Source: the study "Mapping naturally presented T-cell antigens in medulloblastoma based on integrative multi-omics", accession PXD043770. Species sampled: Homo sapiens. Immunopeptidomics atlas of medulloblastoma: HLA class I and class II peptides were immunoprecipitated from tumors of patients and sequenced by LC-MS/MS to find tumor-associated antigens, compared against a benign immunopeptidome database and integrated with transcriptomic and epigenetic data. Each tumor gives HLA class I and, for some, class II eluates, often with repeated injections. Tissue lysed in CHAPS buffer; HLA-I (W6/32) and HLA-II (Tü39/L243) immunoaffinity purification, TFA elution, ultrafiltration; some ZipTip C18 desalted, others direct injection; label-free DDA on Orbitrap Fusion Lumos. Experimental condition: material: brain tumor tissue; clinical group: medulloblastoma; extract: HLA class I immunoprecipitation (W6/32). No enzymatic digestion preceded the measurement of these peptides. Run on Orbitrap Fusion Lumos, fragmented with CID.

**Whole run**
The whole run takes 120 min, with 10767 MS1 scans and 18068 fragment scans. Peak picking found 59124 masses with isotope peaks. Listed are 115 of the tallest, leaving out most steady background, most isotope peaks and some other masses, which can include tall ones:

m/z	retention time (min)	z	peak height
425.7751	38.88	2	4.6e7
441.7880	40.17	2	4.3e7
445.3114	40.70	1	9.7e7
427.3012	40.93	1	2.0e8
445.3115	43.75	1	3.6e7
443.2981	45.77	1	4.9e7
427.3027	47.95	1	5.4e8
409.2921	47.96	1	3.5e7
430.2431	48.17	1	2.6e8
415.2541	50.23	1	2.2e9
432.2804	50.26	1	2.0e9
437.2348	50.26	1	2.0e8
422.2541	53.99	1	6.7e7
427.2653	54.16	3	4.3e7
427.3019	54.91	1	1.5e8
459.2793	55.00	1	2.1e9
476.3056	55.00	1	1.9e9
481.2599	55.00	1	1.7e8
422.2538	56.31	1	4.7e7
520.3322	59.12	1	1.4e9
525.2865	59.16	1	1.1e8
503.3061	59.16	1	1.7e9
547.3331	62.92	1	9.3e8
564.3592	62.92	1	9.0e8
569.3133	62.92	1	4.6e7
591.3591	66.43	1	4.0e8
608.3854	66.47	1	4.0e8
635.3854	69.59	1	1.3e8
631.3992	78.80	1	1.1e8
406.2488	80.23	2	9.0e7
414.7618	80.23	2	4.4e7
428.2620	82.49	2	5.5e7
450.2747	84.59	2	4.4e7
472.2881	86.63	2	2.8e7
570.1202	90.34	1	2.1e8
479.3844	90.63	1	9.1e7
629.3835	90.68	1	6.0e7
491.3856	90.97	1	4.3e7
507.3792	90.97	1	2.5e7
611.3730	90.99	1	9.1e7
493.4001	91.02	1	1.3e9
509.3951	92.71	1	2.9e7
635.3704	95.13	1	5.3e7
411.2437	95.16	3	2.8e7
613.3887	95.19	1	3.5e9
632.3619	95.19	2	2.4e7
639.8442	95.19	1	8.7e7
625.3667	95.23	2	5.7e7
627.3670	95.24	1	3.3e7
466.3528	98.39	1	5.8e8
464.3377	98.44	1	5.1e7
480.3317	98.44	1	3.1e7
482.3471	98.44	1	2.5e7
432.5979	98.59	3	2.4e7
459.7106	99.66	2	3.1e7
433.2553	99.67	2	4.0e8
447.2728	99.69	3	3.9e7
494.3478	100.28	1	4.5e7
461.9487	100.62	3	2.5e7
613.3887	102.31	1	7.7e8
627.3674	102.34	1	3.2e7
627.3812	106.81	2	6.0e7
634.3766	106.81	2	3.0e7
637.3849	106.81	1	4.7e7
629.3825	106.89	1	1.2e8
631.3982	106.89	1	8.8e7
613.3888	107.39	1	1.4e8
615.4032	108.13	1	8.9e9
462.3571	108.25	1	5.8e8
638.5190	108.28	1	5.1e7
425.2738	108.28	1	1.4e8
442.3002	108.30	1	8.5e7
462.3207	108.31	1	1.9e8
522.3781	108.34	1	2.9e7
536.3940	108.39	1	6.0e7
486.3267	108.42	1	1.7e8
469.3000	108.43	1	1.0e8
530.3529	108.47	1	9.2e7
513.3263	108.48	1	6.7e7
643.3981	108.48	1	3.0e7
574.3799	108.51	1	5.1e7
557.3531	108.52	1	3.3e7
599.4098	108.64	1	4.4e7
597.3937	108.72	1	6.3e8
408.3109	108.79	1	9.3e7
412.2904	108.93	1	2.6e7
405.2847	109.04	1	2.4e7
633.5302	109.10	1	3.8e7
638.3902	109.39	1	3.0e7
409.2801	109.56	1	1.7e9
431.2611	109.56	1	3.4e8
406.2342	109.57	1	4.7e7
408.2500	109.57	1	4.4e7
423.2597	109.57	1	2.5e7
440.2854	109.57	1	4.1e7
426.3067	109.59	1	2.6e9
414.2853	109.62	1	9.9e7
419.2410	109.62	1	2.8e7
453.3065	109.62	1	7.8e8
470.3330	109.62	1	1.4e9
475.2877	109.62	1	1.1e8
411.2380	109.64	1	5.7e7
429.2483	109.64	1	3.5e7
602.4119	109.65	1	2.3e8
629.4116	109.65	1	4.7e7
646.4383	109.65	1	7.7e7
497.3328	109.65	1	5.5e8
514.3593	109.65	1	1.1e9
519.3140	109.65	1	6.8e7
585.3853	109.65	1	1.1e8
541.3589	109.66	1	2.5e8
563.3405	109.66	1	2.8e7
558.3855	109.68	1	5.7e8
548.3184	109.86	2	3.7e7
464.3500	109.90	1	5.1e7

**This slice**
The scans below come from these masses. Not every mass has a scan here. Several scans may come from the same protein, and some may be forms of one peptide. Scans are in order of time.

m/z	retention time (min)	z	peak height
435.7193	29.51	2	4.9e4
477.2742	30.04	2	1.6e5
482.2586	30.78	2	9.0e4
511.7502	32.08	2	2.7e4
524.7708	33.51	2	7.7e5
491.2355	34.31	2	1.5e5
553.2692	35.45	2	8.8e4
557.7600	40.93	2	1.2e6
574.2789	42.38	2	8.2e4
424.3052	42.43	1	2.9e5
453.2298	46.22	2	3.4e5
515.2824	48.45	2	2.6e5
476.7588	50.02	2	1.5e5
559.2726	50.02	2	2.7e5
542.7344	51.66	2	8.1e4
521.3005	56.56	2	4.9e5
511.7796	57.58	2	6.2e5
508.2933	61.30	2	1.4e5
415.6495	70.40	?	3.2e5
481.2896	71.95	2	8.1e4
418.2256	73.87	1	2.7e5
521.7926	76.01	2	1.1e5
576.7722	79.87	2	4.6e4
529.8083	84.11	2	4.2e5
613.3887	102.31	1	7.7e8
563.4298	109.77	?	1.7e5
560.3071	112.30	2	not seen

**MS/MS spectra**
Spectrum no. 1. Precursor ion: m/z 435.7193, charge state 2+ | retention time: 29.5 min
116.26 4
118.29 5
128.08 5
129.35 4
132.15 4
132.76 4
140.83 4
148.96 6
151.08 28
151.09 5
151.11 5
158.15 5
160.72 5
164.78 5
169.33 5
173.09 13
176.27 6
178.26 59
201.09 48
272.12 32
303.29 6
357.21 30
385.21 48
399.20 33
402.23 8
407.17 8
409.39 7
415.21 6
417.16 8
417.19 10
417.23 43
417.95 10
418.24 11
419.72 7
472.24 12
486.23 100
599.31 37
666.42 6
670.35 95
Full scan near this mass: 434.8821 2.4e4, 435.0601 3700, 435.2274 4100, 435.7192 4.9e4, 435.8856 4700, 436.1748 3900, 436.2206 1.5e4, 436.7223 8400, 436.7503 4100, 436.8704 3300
Ion assignments: 486.23 [y5], 670.35 [y7], 201.09 [b2], 385.21 [b4], 599.31 [y6], 399.20 [y4], 272.12 [b3], 357.21 [a4], 173.09 [a2], 472.24 [b5]
Best match: AEAISGHSV
Confidence in the match: very strong
Protein: Biorientation of chromosomes in cell division protein 1-like 1 (BOD1L1, Q8NFC6)

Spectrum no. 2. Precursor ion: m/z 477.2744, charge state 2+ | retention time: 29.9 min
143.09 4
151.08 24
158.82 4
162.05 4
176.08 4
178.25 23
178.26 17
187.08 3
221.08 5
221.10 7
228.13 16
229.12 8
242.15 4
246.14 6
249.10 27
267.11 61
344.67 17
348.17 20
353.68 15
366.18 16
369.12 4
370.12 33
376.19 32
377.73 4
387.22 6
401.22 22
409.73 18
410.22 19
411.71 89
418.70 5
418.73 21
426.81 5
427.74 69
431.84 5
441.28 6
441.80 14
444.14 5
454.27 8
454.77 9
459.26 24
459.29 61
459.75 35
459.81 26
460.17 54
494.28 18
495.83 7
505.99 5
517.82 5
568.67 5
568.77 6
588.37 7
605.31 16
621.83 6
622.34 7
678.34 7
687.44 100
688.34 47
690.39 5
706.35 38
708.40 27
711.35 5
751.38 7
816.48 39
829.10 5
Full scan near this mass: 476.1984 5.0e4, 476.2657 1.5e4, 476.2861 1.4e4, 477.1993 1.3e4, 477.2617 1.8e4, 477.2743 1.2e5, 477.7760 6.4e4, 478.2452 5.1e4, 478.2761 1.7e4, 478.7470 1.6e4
Ion assignments: 687.44 [y6], 267.11 [b2], 816.48 [y7], 249.10 [b2-H2O], 708.40 [b6], 418.73 [b7++], 348.17 [b3-H2O], 410.22 [b7-NH3++], 409.73 [b7-H2O++], 228.13 [y2-H2O], 366.18 [b3], 229.12 [y2-NH3], 588.37 [y5], 246.14 [y2], 690.39 [b6-H2O]
Best match: HEVKTLQV
Confidence in the match: very strong
Protein: Biogenesis of lysosome-related organelles complex 1 subunit 1 (BLOC1S1, P78537)

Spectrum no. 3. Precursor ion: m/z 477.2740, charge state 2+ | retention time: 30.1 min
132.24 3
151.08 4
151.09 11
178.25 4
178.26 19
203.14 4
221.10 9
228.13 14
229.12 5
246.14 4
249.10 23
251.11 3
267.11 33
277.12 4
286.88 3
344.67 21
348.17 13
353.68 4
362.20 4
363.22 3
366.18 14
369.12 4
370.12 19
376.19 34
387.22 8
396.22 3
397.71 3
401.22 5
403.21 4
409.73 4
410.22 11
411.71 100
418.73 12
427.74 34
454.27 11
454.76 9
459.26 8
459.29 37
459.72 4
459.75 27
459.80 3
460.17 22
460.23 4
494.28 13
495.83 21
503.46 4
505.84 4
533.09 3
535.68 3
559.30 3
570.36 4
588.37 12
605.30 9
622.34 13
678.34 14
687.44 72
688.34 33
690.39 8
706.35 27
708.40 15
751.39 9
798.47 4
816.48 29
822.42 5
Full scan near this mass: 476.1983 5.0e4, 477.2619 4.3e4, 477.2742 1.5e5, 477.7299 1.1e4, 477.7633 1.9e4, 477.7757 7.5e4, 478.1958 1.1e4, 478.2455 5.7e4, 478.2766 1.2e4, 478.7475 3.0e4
The same precursor as scan 2 and at about the same time. Shared peaks include scan 2's b2, b3, b6, b7++, y2, y5, y6 and y7.
Ion assignments: 687.44 [y6], 267.11 [b2], 816.48 [y7], 249.10 [b2-H2O], 708.40 [b6], 228.13 [y2-H2O], 366.18 [b3], 348.17 [b3-H2O], 588.37 [y5], 418.73 [b7++], 410.22 [b7-NH3++], 690.39 [b6-H2O], 229.12 [y2-NH3], 246.14 [y2], 409.73 [b7-H2O++], 570.36 [y5-H2O], 798.47 [y7-H2O]
Best match: HEVKTLQV
Confidence in the match: very strong
Protein: Biogenesis of lysosome-related organelles complex 1 subunit 1 (BLOC1S1, P78537)

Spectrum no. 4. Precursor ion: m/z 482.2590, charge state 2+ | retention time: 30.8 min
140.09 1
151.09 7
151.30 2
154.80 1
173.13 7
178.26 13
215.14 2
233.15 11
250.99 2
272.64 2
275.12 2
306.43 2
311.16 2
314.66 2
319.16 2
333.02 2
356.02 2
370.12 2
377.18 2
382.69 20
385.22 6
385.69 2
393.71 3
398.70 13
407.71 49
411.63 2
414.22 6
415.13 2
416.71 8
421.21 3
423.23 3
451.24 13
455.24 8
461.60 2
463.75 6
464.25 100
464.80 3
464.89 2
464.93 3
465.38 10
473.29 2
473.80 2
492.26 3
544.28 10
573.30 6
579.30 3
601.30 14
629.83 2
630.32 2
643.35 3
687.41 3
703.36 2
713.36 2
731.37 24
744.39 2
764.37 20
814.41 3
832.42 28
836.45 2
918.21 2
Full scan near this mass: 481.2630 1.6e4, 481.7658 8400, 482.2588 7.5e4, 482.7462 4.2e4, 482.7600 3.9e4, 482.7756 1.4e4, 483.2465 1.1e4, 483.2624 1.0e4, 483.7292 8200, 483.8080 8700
Ion assignments: 407.71 [b8-H2O++], 832.42 [b8], 731.37 [b7], 233.15 [y2], 416.71 [b8++], 573.30 [b5], 385.22 [b3], 814.41 [b8-H2O], 579.30 [y6], 492.26 [y5], 713.36 [b7-H2O], 630.32 [b6], 215.14 [y2-H2O]
Best match: REVSTGTTI
Confidence in the match: very strong
Protein: Proteasome subunit beta type-6 (PSMB6, P28072)
Likely co-fragmented peptide: SLYGPGTNR, 2+, precursor 482.75. Ions: 421.21 [b4], 544.28 [y5], 601.30 [y6], 764.37 [y7]

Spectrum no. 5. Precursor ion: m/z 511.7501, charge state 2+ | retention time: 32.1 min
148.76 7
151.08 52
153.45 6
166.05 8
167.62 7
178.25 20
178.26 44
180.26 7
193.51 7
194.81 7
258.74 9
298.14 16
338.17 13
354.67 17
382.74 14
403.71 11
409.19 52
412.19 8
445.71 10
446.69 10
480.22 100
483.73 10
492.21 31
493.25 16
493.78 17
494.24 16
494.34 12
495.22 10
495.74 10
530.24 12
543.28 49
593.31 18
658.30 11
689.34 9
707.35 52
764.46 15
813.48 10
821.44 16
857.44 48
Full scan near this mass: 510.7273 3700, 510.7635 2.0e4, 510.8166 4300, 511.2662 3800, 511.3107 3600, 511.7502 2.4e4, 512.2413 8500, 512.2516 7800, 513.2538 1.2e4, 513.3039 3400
Ion assignments: 480.22 [y4], 707.35 [y6], 409.19 [y3], 543.28 [b5], 857.44 [b8], 593.31 [y5], 298.14 [b3-H2O], 403.71 [y7++], 689.34 [y6-H2O], 166.05 [y1]
Best match: DTVNIASRM[Oxidation]
Confidence in the match: very strong
Protein: Adenylate cyclase type 9 (ADCY9, O60503)

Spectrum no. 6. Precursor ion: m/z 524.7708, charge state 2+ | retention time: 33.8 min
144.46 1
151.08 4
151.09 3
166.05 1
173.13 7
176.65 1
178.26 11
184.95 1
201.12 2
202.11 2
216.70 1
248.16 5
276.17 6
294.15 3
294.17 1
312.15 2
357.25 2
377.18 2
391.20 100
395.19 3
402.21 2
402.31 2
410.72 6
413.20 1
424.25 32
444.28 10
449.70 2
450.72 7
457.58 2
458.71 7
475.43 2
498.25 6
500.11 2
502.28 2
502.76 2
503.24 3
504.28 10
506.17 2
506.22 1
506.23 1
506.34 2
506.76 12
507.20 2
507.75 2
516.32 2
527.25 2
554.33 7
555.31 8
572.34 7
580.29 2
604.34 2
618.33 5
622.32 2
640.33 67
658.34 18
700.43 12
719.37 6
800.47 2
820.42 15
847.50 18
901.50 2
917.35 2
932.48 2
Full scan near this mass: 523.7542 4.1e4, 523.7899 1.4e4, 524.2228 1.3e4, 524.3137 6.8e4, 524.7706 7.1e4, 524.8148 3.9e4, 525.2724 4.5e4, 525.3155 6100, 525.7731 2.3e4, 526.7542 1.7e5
Ion assignments: 391.20 [y3], 640.33 [b6-H2O], 658.34 [b6], 820.42 [y7], 504.28 [y4], 554.33 [y5-CH4SO], 410.72 [y7++], 719.37 [y6], 618.33 [y5], 294.15 [y2], 201.12 [a2], 312.15 [b3-H2O], 527.25 [b5-H2O], 413.20 [b4-H2O], 166.05 [y1]
Best match: EVTTNIPKM[Oxidation]
Confidence in the match: very strong
Protein: Volume-regulated anion channel subunit LRRC8D (LRRC8D, Q7L1W4)

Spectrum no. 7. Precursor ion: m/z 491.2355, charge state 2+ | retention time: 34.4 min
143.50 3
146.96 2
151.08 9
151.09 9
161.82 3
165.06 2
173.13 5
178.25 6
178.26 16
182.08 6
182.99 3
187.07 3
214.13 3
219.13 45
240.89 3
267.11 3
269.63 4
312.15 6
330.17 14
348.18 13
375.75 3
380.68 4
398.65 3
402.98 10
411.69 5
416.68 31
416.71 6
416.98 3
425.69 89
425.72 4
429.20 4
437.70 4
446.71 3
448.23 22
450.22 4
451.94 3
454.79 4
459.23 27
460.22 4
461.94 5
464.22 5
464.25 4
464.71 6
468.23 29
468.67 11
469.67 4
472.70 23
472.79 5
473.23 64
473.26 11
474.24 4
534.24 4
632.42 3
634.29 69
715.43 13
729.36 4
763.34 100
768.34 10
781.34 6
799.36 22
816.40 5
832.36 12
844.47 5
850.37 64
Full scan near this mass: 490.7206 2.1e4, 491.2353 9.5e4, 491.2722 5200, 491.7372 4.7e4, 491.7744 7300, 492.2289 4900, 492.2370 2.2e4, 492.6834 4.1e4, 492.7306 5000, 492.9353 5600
Ion assignments: 763.34 [b7], 425.69 [b8++], 634.29 [b6], 850.37 [b8], 219.13 [y2], 416.68 [b8-H2O++], 448.23 [b4], 330.17 [y3-H2O], 348.18 [y3], 832.36 [b8-H2O], 768.34 [y7], 534.24 [y5], 187.07 [GE internal], 214.13 [b2]
Best match: GRYAGEESL
Confidence in the match: strong
Protein: Retinoic acid-induced protein 1 (RAI1, Q7Z5J4)

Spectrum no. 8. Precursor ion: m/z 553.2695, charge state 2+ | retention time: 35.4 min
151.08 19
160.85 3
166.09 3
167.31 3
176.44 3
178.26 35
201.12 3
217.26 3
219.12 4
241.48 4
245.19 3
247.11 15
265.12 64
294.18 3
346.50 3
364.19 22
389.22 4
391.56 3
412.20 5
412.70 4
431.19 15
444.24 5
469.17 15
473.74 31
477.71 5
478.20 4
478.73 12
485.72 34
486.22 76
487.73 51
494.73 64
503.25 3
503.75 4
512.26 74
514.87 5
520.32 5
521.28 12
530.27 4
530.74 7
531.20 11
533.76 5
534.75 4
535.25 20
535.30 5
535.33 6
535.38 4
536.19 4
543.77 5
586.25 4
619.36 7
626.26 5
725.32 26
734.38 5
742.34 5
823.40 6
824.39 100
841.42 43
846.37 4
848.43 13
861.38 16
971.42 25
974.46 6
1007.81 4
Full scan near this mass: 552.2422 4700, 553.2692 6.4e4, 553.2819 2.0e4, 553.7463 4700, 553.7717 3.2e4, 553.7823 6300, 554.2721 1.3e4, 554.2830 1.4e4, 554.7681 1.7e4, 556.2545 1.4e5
Ion assignments: 824.39 [b7-NH3], 486.22 [b8-NH3++], 494.73 [b8++], 265.12 [y2], 841.42 [b7], 485.72 [b8-H2O++], 725.32 [b6-NH3], 971.42 [b8-NH3], 364.19 [y3], 469.17 [b4-H2O], 247.11 [y2-H2O], 848.43 [y7], 619.36 [y5], 823.40 [b7-H2O], 412.20 [b7-H2O++], 626.26 [b5-NH3], 742.34 [b6], 734.38 [y6], 412.70 [b7-NH3++], 201.12 [y2-CH4SO]
Best match: QENDRVVM[Oxidation]V
Confidence in the match: strong
Protein: Tight junction protein 2 (TJP2, Q9UDY2)

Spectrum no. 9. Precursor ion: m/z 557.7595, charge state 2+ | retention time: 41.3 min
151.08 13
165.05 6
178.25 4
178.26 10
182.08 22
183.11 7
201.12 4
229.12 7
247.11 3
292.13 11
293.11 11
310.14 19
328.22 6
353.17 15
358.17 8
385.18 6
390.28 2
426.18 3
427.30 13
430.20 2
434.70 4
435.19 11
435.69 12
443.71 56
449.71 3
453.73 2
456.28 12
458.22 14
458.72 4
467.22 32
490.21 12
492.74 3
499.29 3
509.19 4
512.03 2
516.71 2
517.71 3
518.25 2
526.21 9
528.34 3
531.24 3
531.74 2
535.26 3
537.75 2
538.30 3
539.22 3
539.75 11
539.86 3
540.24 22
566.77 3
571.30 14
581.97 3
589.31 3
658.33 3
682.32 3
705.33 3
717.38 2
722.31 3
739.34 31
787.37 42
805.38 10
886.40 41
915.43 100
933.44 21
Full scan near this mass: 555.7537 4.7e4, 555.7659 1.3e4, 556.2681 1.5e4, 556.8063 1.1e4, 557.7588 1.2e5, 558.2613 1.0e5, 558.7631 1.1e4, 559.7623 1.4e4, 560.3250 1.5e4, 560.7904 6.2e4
Ion assignments: 915.43 [b8-H2O], 443.71 [y7++], 787.37 [b7-H2O], 886.40 [y7], 467.22 [b8++], 739.34 [y6], 182.08 [y1], 933.44 [b8], 310.14 [y2], 458.22 [b8-H2O++], 571.30 [b5-H2O], 435.69 [y7-NH3++ 13C], 435.19 [y7-NH3++], 293.11 [y2-NH3], 292.13 [y2-H2O], 805.38 [b7], 526.21 [y4], 358.17 [b3-H2O], 229.12 [b2], 509.19 [y4-NH3], 201.12 [a2], 434.70 [y7-H2O++], 458.72 [b8-NH3++], 682.32 [y5], 589.31 [b5], 658.33 [b6-H2O], 722.31 [y6-NH3], 430.20 [GRSE internal]
Best match: EVFGRSEQY
Confidence in the match: very strong
Protein: Zinc finger protein ZIC 2 (ZIC2, O95409)

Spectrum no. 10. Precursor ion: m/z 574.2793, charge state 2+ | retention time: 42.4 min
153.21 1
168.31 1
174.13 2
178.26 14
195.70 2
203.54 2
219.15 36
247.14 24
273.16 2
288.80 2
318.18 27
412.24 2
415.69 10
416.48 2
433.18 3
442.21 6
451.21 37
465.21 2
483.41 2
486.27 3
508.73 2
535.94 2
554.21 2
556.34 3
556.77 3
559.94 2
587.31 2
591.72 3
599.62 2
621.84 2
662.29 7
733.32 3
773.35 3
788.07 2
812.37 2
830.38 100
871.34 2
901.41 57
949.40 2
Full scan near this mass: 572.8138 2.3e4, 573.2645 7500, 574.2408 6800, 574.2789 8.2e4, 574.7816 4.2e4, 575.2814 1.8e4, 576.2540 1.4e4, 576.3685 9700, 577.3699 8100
Ion assignments: 830.38 [y8], 901.41 [y9], 451.21 [y9++], 219.15 [a2], 318.18 [b3], 247.14 [b2], 415.69 [y8++], 662.29 [y6], 442.21 [y9-H2O++], 433.18 [y3], 486.27 [b5], 733.32 [y7], 587.31 [b6], 812.37 [y8-H2O]
Best match: FVAPATGAHNY
Confidence in the match: very strong
Protein: U5 small nuclear ribonucleoprotein 200 kDa helicase (SNRNP200, O75643)

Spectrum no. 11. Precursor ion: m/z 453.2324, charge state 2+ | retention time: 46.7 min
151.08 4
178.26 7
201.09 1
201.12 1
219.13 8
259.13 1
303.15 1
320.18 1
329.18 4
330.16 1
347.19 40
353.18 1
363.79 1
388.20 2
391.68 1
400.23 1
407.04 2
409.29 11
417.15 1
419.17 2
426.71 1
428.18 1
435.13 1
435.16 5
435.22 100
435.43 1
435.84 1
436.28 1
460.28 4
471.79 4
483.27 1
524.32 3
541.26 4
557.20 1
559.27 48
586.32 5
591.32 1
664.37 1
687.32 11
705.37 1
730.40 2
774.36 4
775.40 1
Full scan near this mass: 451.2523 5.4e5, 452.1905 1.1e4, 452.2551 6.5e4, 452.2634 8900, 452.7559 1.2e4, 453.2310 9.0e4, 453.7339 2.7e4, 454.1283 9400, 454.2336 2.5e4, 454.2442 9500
Ion assignments: 559.27 [b6], 347.19 [y3], 687.32 [b7], 219.13 [y2], 774.36 [b8], 541.26 [b6-H2O], 460.28 [y4], 329.18 [y3-H2O], 201.09 [b2], 428.18 [b5-H2O], 330.16 [y3-NH3], 201.12 [y2-H2O]
Best match: AESSAIQSI
Confidence in the match: very strong
Protein: Histone-lysine N-methyltransferase MECOM (MECOM, Q03112)

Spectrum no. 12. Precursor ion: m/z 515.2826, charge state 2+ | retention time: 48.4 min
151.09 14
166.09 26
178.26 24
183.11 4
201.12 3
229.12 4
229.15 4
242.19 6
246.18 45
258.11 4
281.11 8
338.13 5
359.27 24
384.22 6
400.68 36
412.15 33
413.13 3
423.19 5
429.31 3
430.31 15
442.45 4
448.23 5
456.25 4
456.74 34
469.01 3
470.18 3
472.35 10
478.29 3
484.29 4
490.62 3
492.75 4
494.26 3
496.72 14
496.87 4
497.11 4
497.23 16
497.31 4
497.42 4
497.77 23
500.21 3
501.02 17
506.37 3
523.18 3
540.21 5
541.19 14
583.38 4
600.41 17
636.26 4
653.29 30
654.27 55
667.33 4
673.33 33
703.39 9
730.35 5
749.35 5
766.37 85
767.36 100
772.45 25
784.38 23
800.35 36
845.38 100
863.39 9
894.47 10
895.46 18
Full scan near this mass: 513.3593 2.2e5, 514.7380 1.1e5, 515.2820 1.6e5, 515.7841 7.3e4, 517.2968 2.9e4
Ion assignments: 767.36 [b7-NH3], 766.37 [b7-H2O], 654.27 [b6-NH3], 246.18 [y2], 456.74 [b8++], 412.15 [b4-H2O], 653.29 [b6-H2O], 772.45 [y7], 359.27 [y3], 784.38 [b7], 895.46 [b8-NH3], 600.41 [y5], 541.19 [b5-NH3], 472.35 [y4], 894.47 [b8-H2O], 242.19 [LK internal], 448.23 [b8-NH3++], 540.21 [b5-H2O], 229.15 [y2-NH3], 258.11 [b2], 583.38 [y5-NH3], 413.13 [b4-NH3]
Best match: QEGDQILKV
Confidence in the match: very strong
Protein: Tight junction protein 2 (TJP2, Q9UDY2)

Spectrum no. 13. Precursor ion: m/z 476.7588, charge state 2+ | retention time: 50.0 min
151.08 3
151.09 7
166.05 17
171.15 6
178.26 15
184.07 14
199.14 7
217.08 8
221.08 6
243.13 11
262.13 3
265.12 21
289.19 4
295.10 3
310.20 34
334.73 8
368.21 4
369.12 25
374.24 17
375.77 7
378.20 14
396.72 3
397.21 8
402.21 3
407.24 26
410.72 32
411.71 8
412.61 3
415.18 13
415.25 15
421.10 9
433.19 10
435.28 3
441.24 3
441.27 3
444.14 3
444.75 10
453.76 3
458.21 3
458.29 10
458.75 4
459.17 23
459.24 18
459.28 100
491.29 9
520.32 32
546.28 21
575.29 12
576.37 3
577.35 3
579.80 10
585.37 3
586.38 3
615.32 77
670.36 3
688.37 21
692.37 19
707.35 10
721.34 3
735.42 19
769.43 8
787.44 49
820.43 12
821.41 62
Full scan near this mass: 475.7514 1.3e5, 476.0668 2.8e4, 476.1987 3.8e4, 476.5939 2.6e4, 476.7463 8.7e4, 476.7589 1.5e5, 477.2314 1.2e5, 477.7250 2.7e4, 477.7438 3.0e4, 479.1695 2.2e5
Ion assignments: 821.41 [b8], 520.32 [b5], 407.24 [b4], 546.28 [y5], 692.37 [b7], 415.18 [y4-H2O], 243.13 [y2-H2O], 433.19 [y4], 577.35 [b6], 402.21 [b8-H2O++]
Best match: VHAVIGDEL
Confidence in the match: strong
Protein: CLIP-associating protein 2 (CLASP2, O75122)

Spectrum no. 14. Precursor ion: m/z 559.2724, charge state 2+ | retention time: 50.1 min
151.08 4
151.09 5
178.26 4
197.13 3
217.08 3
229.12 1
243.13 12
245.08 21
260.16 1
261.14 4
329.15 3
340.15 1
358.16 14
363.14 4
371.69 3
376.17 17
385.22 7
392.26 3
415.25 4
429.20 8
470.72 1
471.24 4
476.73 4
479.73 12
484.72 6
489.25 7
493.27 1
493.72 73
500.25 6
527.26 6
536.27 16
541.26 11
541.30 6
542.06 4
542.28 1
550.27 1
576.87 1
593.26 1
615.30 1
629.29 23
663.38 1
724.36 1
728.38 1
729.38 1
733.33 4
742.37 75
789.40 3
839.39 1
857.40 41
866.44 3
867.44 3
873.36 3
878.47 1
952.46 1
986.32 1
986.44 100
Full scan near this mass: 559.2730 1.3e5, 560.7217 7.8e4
Ion assignments: 986.44 [b8], 742.37 [b6], 493.72 [b8++], 857.40 [b7], 629.29 [b5], 245.08 [DE internal], 376.17 [y3], 358.16 [y3-H2O], 243.13 [y2-H2O], 429.20 [b7++], 489.25 [y4], 385.22 [b3], 500.25 [b4], 484.72 [b8-H2O++], 261.14 [y2], 471.24 [y4-H2O], 733.33 [y6], 217.08 [DE-CO internal], 371.69 [b6++], 839.39 [b7-H2O], 724.36 [b6-H2O], 229.12 [EV internal], 550.27 [prec-H2O++]
Best match: REVDEIDEI
Confidence in the match: very strong
Protein: Transcription elongation factor A protein-like 9 (TCEAL9, Q9UHQ7)

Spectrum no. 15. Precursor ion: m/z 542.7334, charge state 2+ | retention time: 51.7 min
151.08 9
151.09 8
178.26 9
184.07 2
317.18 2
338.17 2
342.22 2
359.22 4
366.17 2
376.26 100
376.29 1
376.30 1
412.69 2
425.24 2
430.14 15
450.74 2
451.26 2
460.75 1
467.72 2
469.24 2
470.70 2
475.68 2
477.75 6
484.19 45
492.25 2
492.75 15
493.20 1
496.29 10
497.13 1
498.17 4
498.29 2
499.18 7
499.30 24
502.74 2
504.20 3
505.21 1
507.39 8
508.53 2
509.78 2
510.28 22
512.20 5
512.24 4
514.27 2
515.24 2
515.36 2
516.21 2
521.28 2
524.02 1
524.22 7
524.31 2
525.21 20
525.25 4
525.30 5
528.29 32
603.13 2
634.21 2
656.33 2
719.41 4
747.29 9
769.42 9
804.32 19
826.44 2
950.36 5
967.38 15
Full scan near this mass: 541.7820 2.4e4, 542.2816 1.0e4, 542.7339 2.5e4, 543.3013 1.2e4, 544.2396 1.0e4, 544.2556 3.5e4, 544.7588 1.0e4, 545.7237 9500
Ion assignments: 804.32 [b7], 967.38 [b8], 747.29 [b6], 950.36 [b8-NH3], 338.17 [y3], 451.26 [y4], 634.21 [b5]
Best match: NEM[Oxidation]ENLGYV
Confidence in the match: strong
Protein: Zinc finger matrin-type protein 3 (ZMAT3, Q9HA38)

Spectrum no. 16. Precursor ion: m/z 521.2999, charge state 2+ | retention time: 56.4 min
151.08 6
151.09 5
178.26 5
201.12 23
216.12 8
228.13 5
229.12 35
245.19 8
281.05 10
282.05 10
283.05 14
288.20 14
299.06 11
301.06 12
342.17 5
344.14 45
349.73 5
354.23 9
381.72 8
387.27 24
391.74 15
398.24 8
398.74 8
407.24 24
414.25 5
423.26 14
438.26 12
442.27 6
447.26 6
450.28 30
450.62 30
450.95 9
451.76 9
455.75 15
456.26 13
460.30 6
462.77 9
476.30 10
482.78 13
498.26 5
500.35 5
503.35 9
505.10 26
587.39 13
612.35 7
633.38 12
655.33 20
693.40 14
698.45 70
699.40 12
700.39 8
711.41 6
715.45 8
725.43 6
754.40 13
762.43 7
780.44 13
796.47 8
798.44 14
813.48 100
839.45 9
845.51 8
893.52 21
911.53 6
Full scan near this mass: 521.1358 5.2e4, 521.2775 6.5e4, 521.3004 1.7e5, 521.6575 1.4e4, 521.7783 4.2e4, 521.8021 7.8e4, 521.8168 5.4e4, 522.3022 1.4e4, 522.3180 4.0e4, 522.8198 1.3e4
Ion assignments: 813.48 [y7], 698.45 [y6], 344.14 [b3], 229.12 [b2], 387.27 [y3], 407.24 [y7++], 201.12 [a2], 655.33 [b6], 455.75 [b8++], 288.20 [y2], 754.40 [b7], 398.24 [y7-H2O++], 349.73 [y6++], 500.35 [y4]
Best match: VEDPTIVRI
Confidence in the match: very strong
Protein: Plexin-A4 (PLXNA4, Q9HCM2)
Likely co-fragmented peptide: EVVQRVSLL, 2+, precursor 521.82. Ions: 245.19 [y2], 587.39 [y5], 612.35 [b5], 711.41 [b6], 715.45 [y6], 798.44 [b7], 911.53 [b8]

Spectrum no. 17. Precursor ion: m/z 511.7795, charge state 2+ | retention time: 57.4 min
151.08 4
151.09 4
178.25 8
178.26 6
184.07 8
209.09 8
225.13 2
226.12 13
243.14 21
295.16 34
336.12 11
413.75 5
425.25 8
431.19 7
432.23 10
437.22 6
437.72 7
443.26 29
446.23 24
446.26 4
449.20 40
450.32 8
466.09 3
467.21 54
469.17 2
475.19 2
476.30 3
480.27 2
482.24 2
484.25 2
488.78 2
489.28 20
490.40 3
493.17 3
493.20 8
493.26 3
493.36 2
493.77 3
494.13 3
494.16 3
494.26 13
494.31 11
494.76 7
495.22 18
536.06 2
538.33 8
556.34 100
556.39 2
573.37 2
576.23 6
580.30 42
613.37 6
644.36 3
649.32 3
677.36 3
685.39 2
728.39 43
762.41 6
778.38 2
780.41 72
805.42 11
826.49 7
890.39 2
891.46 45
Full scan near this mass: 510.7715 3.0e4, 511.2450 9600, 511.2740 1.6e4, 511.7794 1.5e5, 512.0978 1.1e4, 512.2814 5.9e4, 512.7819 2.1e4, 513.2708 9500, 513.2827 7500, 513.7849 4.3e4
Ion assignments: 556.34 [b5], 780.41 [y7], 467.21 [y4], 891.46 [b8], 728.39 [b7], 580.30 [y5], 449.20 [y4-H2O], 295.16 [y2], 443.26 [b4], 446.23 [b8++], 243.14 [b2], 226.12 [b2-NH3], 336.12 [GDY internal], 538.33 [b5-H2O], 425.25 [b4-H2O], 437.72 [b8-NH3++], 762.41 [y7-H2O], 613.37 [b6], 437.22 [b8-H2O++], 225.13 [b2-H2O]
Best match: NKTVIGDYL
Confidence in the match: very strong
Protein: Cytohesin-3 (CYTH3, O43739)

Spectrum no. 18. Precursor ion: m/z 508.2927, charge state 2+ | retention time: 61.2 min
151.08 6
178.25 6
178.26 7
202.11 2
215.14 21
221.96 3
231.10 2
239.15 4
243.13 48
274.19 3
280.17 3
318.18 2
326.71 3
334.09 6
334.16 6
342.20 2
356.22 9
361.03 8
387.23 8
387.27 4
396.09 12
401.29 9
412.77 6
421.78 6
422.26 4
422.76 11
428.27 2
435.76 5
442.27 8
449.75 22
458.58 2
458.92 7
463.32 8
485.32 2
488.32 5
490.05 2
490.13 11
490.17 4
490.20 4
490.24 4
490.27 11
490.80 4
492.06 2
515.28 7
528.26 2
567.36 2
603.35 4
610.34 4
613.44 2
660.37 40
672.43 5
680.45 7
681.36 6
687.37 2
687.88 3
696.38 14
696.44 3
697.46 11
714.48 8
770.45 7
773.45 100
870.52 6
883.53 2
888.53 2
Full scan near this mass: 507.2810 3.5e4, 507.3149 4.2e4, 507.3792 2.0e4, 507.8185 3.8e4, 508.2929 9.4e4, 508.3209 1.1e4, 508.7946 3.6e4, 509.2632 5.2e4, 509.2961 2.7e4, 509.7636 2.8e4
Ion assignments: 773.45 [y7], 243.13 [b2], 660.37 [y6], 449.75 [b8++], 215.14 [a2], 356.22 [b3], 387.23 [y7++], 488.32 [y4], 603.35 [y5], 387.27 [y3], 274.19 [y2], 528.26 [b5]
Best match: IEIGDTIRV
Confidence in the match: very strong
Protein: CST complex subunit STN1 (STN1, Q9H668)
Likely co-fragmented peptide: TAQTLVRIL, 2+, precursor 507.82. Ions: 401.29 [y3], 515.28 [b5], 613.44 [y5], 714.48 [y6], 770.45 [b7], 883.53 [b8]

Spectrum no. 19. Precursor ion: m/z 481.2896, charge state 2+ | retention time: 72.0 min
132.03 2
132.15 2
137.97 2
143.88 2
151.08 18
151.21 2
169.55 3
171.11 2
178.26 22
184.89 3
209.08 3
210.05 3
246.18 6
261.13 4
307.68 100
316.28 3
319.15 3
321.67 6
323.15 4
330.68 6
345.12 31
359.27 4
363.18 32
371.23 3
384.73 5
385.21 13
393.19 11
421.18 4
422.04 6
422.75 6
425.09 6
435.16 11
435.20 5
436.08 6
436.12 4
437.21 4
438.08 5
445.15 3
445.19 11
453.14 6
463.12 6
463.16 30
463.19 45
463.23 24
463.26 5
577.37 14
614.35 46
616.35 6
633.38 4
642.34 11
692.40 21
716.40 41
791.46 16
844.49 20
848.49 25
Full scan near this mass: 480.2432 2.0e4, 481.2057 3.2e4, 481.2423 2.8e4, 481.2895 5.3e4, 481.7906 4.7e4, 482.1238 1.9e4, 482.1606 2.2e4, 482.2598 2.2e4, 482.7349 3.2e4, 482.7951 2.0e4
Ion assignments: 716.40 [b7], 848.49 [y8], 692.40 [y6], 844.49 [b8], 791.46 [y7], 577.37 [y5], 385.21 [b4], 422.75 [b8++], 246.18 [y2], 359.27 [y3], 171.11 [b2]
Best match: IGVDFALKV
Confidence in the match: very strong
Protein: Ras-related protein Rab-32 (RAB32, Q13637) (or a close relative)

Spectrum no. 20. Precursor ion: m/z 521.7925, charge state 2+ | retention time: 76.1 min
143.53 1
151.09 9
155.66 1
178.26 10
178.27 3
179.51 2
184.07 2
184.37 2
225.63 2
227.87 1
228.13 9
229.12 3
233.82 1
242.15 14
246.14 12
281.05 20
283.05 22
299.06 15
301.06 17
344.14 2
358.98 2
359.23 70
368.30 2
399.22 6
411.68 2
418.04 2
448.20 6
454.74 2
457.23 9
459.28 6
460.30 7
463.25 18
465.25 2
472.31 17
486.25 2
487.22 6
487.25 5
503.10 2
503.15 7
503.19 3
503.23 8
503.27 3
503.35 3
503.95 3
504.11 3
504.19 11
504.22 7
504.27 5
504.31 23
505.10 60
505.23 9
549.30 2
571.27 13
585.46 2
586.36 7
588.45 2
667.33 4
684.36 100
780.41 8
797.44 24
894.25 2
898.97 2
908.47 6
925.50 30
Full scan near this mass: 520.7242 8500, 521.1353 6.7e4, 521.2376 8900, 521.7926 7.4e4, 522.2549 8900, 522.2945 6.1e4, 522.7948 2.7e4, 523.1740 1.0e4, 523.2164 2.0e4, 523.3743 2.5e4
Ion assignments: 684.36 [b6], 359.23 [y3], 925.50 [b8], 797.44 [b7], 472.31 [y4], 242.15 [IQ internal], 571.27 [b5], 246.14 [y2], 228.13 [y2-H2O], 457.23 [b4], 780.41 [b7-NH3], 586.36 [y5], 908.47 [b8-NH3], 667.33 [b6-NH3], 229.12 [b2], 344.14 [b3]
Best match: VEDLNIIQV
Confidence in the match: very strong
Protein: General transcription factor II-I (GTF2I, P78347)

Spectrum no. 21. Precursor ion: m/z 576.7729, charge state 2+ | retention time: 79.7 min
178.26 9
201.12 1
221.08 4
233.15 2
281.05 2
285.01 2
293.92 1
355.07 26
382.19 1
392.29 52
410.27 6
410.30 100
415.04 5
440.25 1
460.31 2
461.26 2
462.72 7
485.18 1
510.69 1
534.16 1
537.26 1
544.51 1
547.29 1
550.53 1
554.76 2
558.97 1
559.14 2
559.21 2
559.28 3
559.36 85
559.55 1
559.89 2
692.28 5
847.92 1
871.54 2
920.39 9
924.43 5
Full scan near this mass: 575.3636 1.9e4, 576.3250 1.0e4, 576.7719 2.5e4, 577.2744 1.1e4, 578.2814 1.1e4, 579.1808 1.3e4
Ion assignments: -
Best match: unknown

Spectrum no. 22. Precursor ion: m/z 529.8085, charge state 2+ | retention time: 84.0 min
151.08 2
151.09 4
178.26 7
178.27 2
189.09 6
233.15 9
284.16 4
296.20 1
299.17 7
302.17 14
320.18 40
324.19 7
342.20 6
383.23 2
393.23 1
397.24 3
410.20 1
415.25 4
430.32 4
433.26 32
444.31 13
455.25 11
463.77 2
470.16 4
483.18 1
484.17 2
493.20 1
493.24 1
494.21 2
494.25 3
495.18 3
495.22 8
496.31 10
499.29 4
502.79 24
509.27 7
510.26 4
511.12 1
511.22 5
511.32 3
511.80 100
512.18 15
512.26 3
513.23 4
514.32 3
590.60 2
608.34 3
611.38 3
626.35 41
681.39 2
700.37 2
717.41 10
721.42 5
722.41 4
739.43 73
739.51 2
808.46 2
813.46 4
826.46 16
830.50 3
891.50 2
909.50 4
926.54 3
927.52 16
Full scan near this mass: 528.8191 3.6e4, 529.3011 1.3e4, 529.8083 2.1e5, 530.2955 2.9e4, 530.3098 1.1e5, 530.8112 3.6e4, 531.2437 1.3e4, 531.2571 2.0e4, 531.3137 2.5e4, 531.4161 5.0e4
Ion assignments: 739.43 [b7], 626.35 [b6], 320.18 [y3], 433.26 [y4], 826.46 [b8], 927.52 [b9], 302.17 [y3-H2O], 717.41 [y7], 233.15 [y2], 509.27 [b5-H2O], 324.19 [b3-H2O], 299.17 [IGQ internal], 342.20 [b3], 189.09 [ST internal], 721.42 [b7-H2O], 510.26 [b5-NH3], 415.25 [y4-H2O], 909.50 [b9-H2O], 722.41 [b7-NH3], 514.32 [y5-H2O], 830.50 [y8], 608.34 [b6-H2O], 808.46 [b8-H2O]
Best match: EVIGQVLSTL
Confidence in the match: very strong
Protein: V-type proton ATPase subunit S1 (ATP6AP1, Q15904)

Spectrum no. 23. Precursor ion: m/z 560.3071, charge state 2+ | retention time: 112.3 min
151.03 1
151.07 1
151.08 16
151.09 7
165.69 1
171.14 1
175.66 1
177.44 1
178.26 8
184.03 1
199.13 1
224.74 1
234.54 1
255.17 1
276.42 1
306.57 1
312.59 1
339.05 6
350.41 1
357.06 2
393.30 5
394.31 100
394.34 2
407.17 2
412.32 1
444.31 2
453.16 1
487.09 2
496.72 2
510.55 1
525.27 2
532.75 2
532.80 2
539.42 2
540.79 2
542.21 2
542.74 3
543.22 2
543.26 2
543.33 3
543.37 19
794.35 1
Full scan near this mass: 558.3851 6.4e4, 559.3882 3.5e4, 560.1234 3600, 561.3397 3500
Ion assignments: -
Best match: no reliable match

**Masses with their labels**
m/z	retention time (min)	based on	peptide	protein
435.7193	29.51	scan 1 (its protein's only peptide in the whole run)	AEAISGHSV	BOD1L1 (rests on one peptide)
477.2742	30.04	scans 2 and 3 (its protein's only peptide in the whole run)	HEVKTLQV	BLOC1S1 (rests on one peptide)
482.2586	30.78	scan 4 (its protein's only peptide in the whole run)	REVSTGTTI	PSMB6 (rests on one peptide)
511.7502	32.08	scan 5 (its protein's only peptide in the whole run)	DTVNIASRM[Oxidation]	ADCY9 (rests on one peptide)
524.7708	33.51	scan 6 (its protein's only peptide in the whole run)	EVTTNIPKM[Oxidation]	LRRC8D (rests on one peptide)
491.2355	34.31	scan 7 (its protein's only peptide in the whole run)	GRYAGEESL	RAI1 (rests on one peptide)
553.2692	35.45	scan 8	QENDRVVM[Oxidation]V	TJP2
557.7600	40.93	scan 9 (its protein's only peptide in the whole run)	EVFGRSEQY	ZIC2 (rests on one peptide)
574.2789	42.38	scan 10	FVAPATGAHNY	SNRNP200
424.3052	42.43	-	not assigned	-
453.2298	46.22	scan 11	AESSAIQSI	MECOM
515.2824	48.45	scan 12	QEGDQILKV	TJP2
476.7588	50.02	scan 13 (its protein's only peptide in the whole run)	VHAVIGDEL	CLASP2 (rests on one peptide)
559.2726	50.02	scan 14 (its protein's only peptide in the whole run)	REVDEIDEI	TCEAL9 (rests on one peptide)
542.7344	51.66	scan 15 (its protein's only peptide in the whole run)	NEM[Oxidation]ENLGYV	ZMAT3 (rests on one peptide)
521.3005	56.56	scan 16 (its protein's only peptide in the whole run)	VEDPTIVRI	PLXNA4 (rests on one peptide)
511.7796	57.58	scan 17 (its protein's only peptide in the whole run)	NKTVIGDYL	CYTH3 (rests on one peptide)
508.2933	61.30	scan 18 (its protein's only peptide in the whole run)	IEIGDTIRV	STN1 (rests on one peptide)
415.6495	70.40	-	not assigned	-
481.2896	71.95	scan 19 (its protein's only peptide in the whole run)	IGVDFALKV	RAB32 (or a close relative) (rests on one peptide)
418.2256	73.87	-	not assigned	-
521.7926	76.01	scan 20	VEDLNIIQV	GTF2I
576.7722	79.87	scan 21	not assigned	-
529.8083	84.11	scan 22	EVIGQVLSTL	ATP6AP1
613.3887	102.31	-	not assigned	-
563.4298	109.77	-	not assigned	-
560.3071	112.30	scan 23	not assigned	-

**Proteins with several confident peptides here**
- Scans 8 and 12: 2 peptides of Tight junction protein 2 (TJP2, Q9UDY2). These scans cover residues 80-88 and 550-558 of its 1190 residues.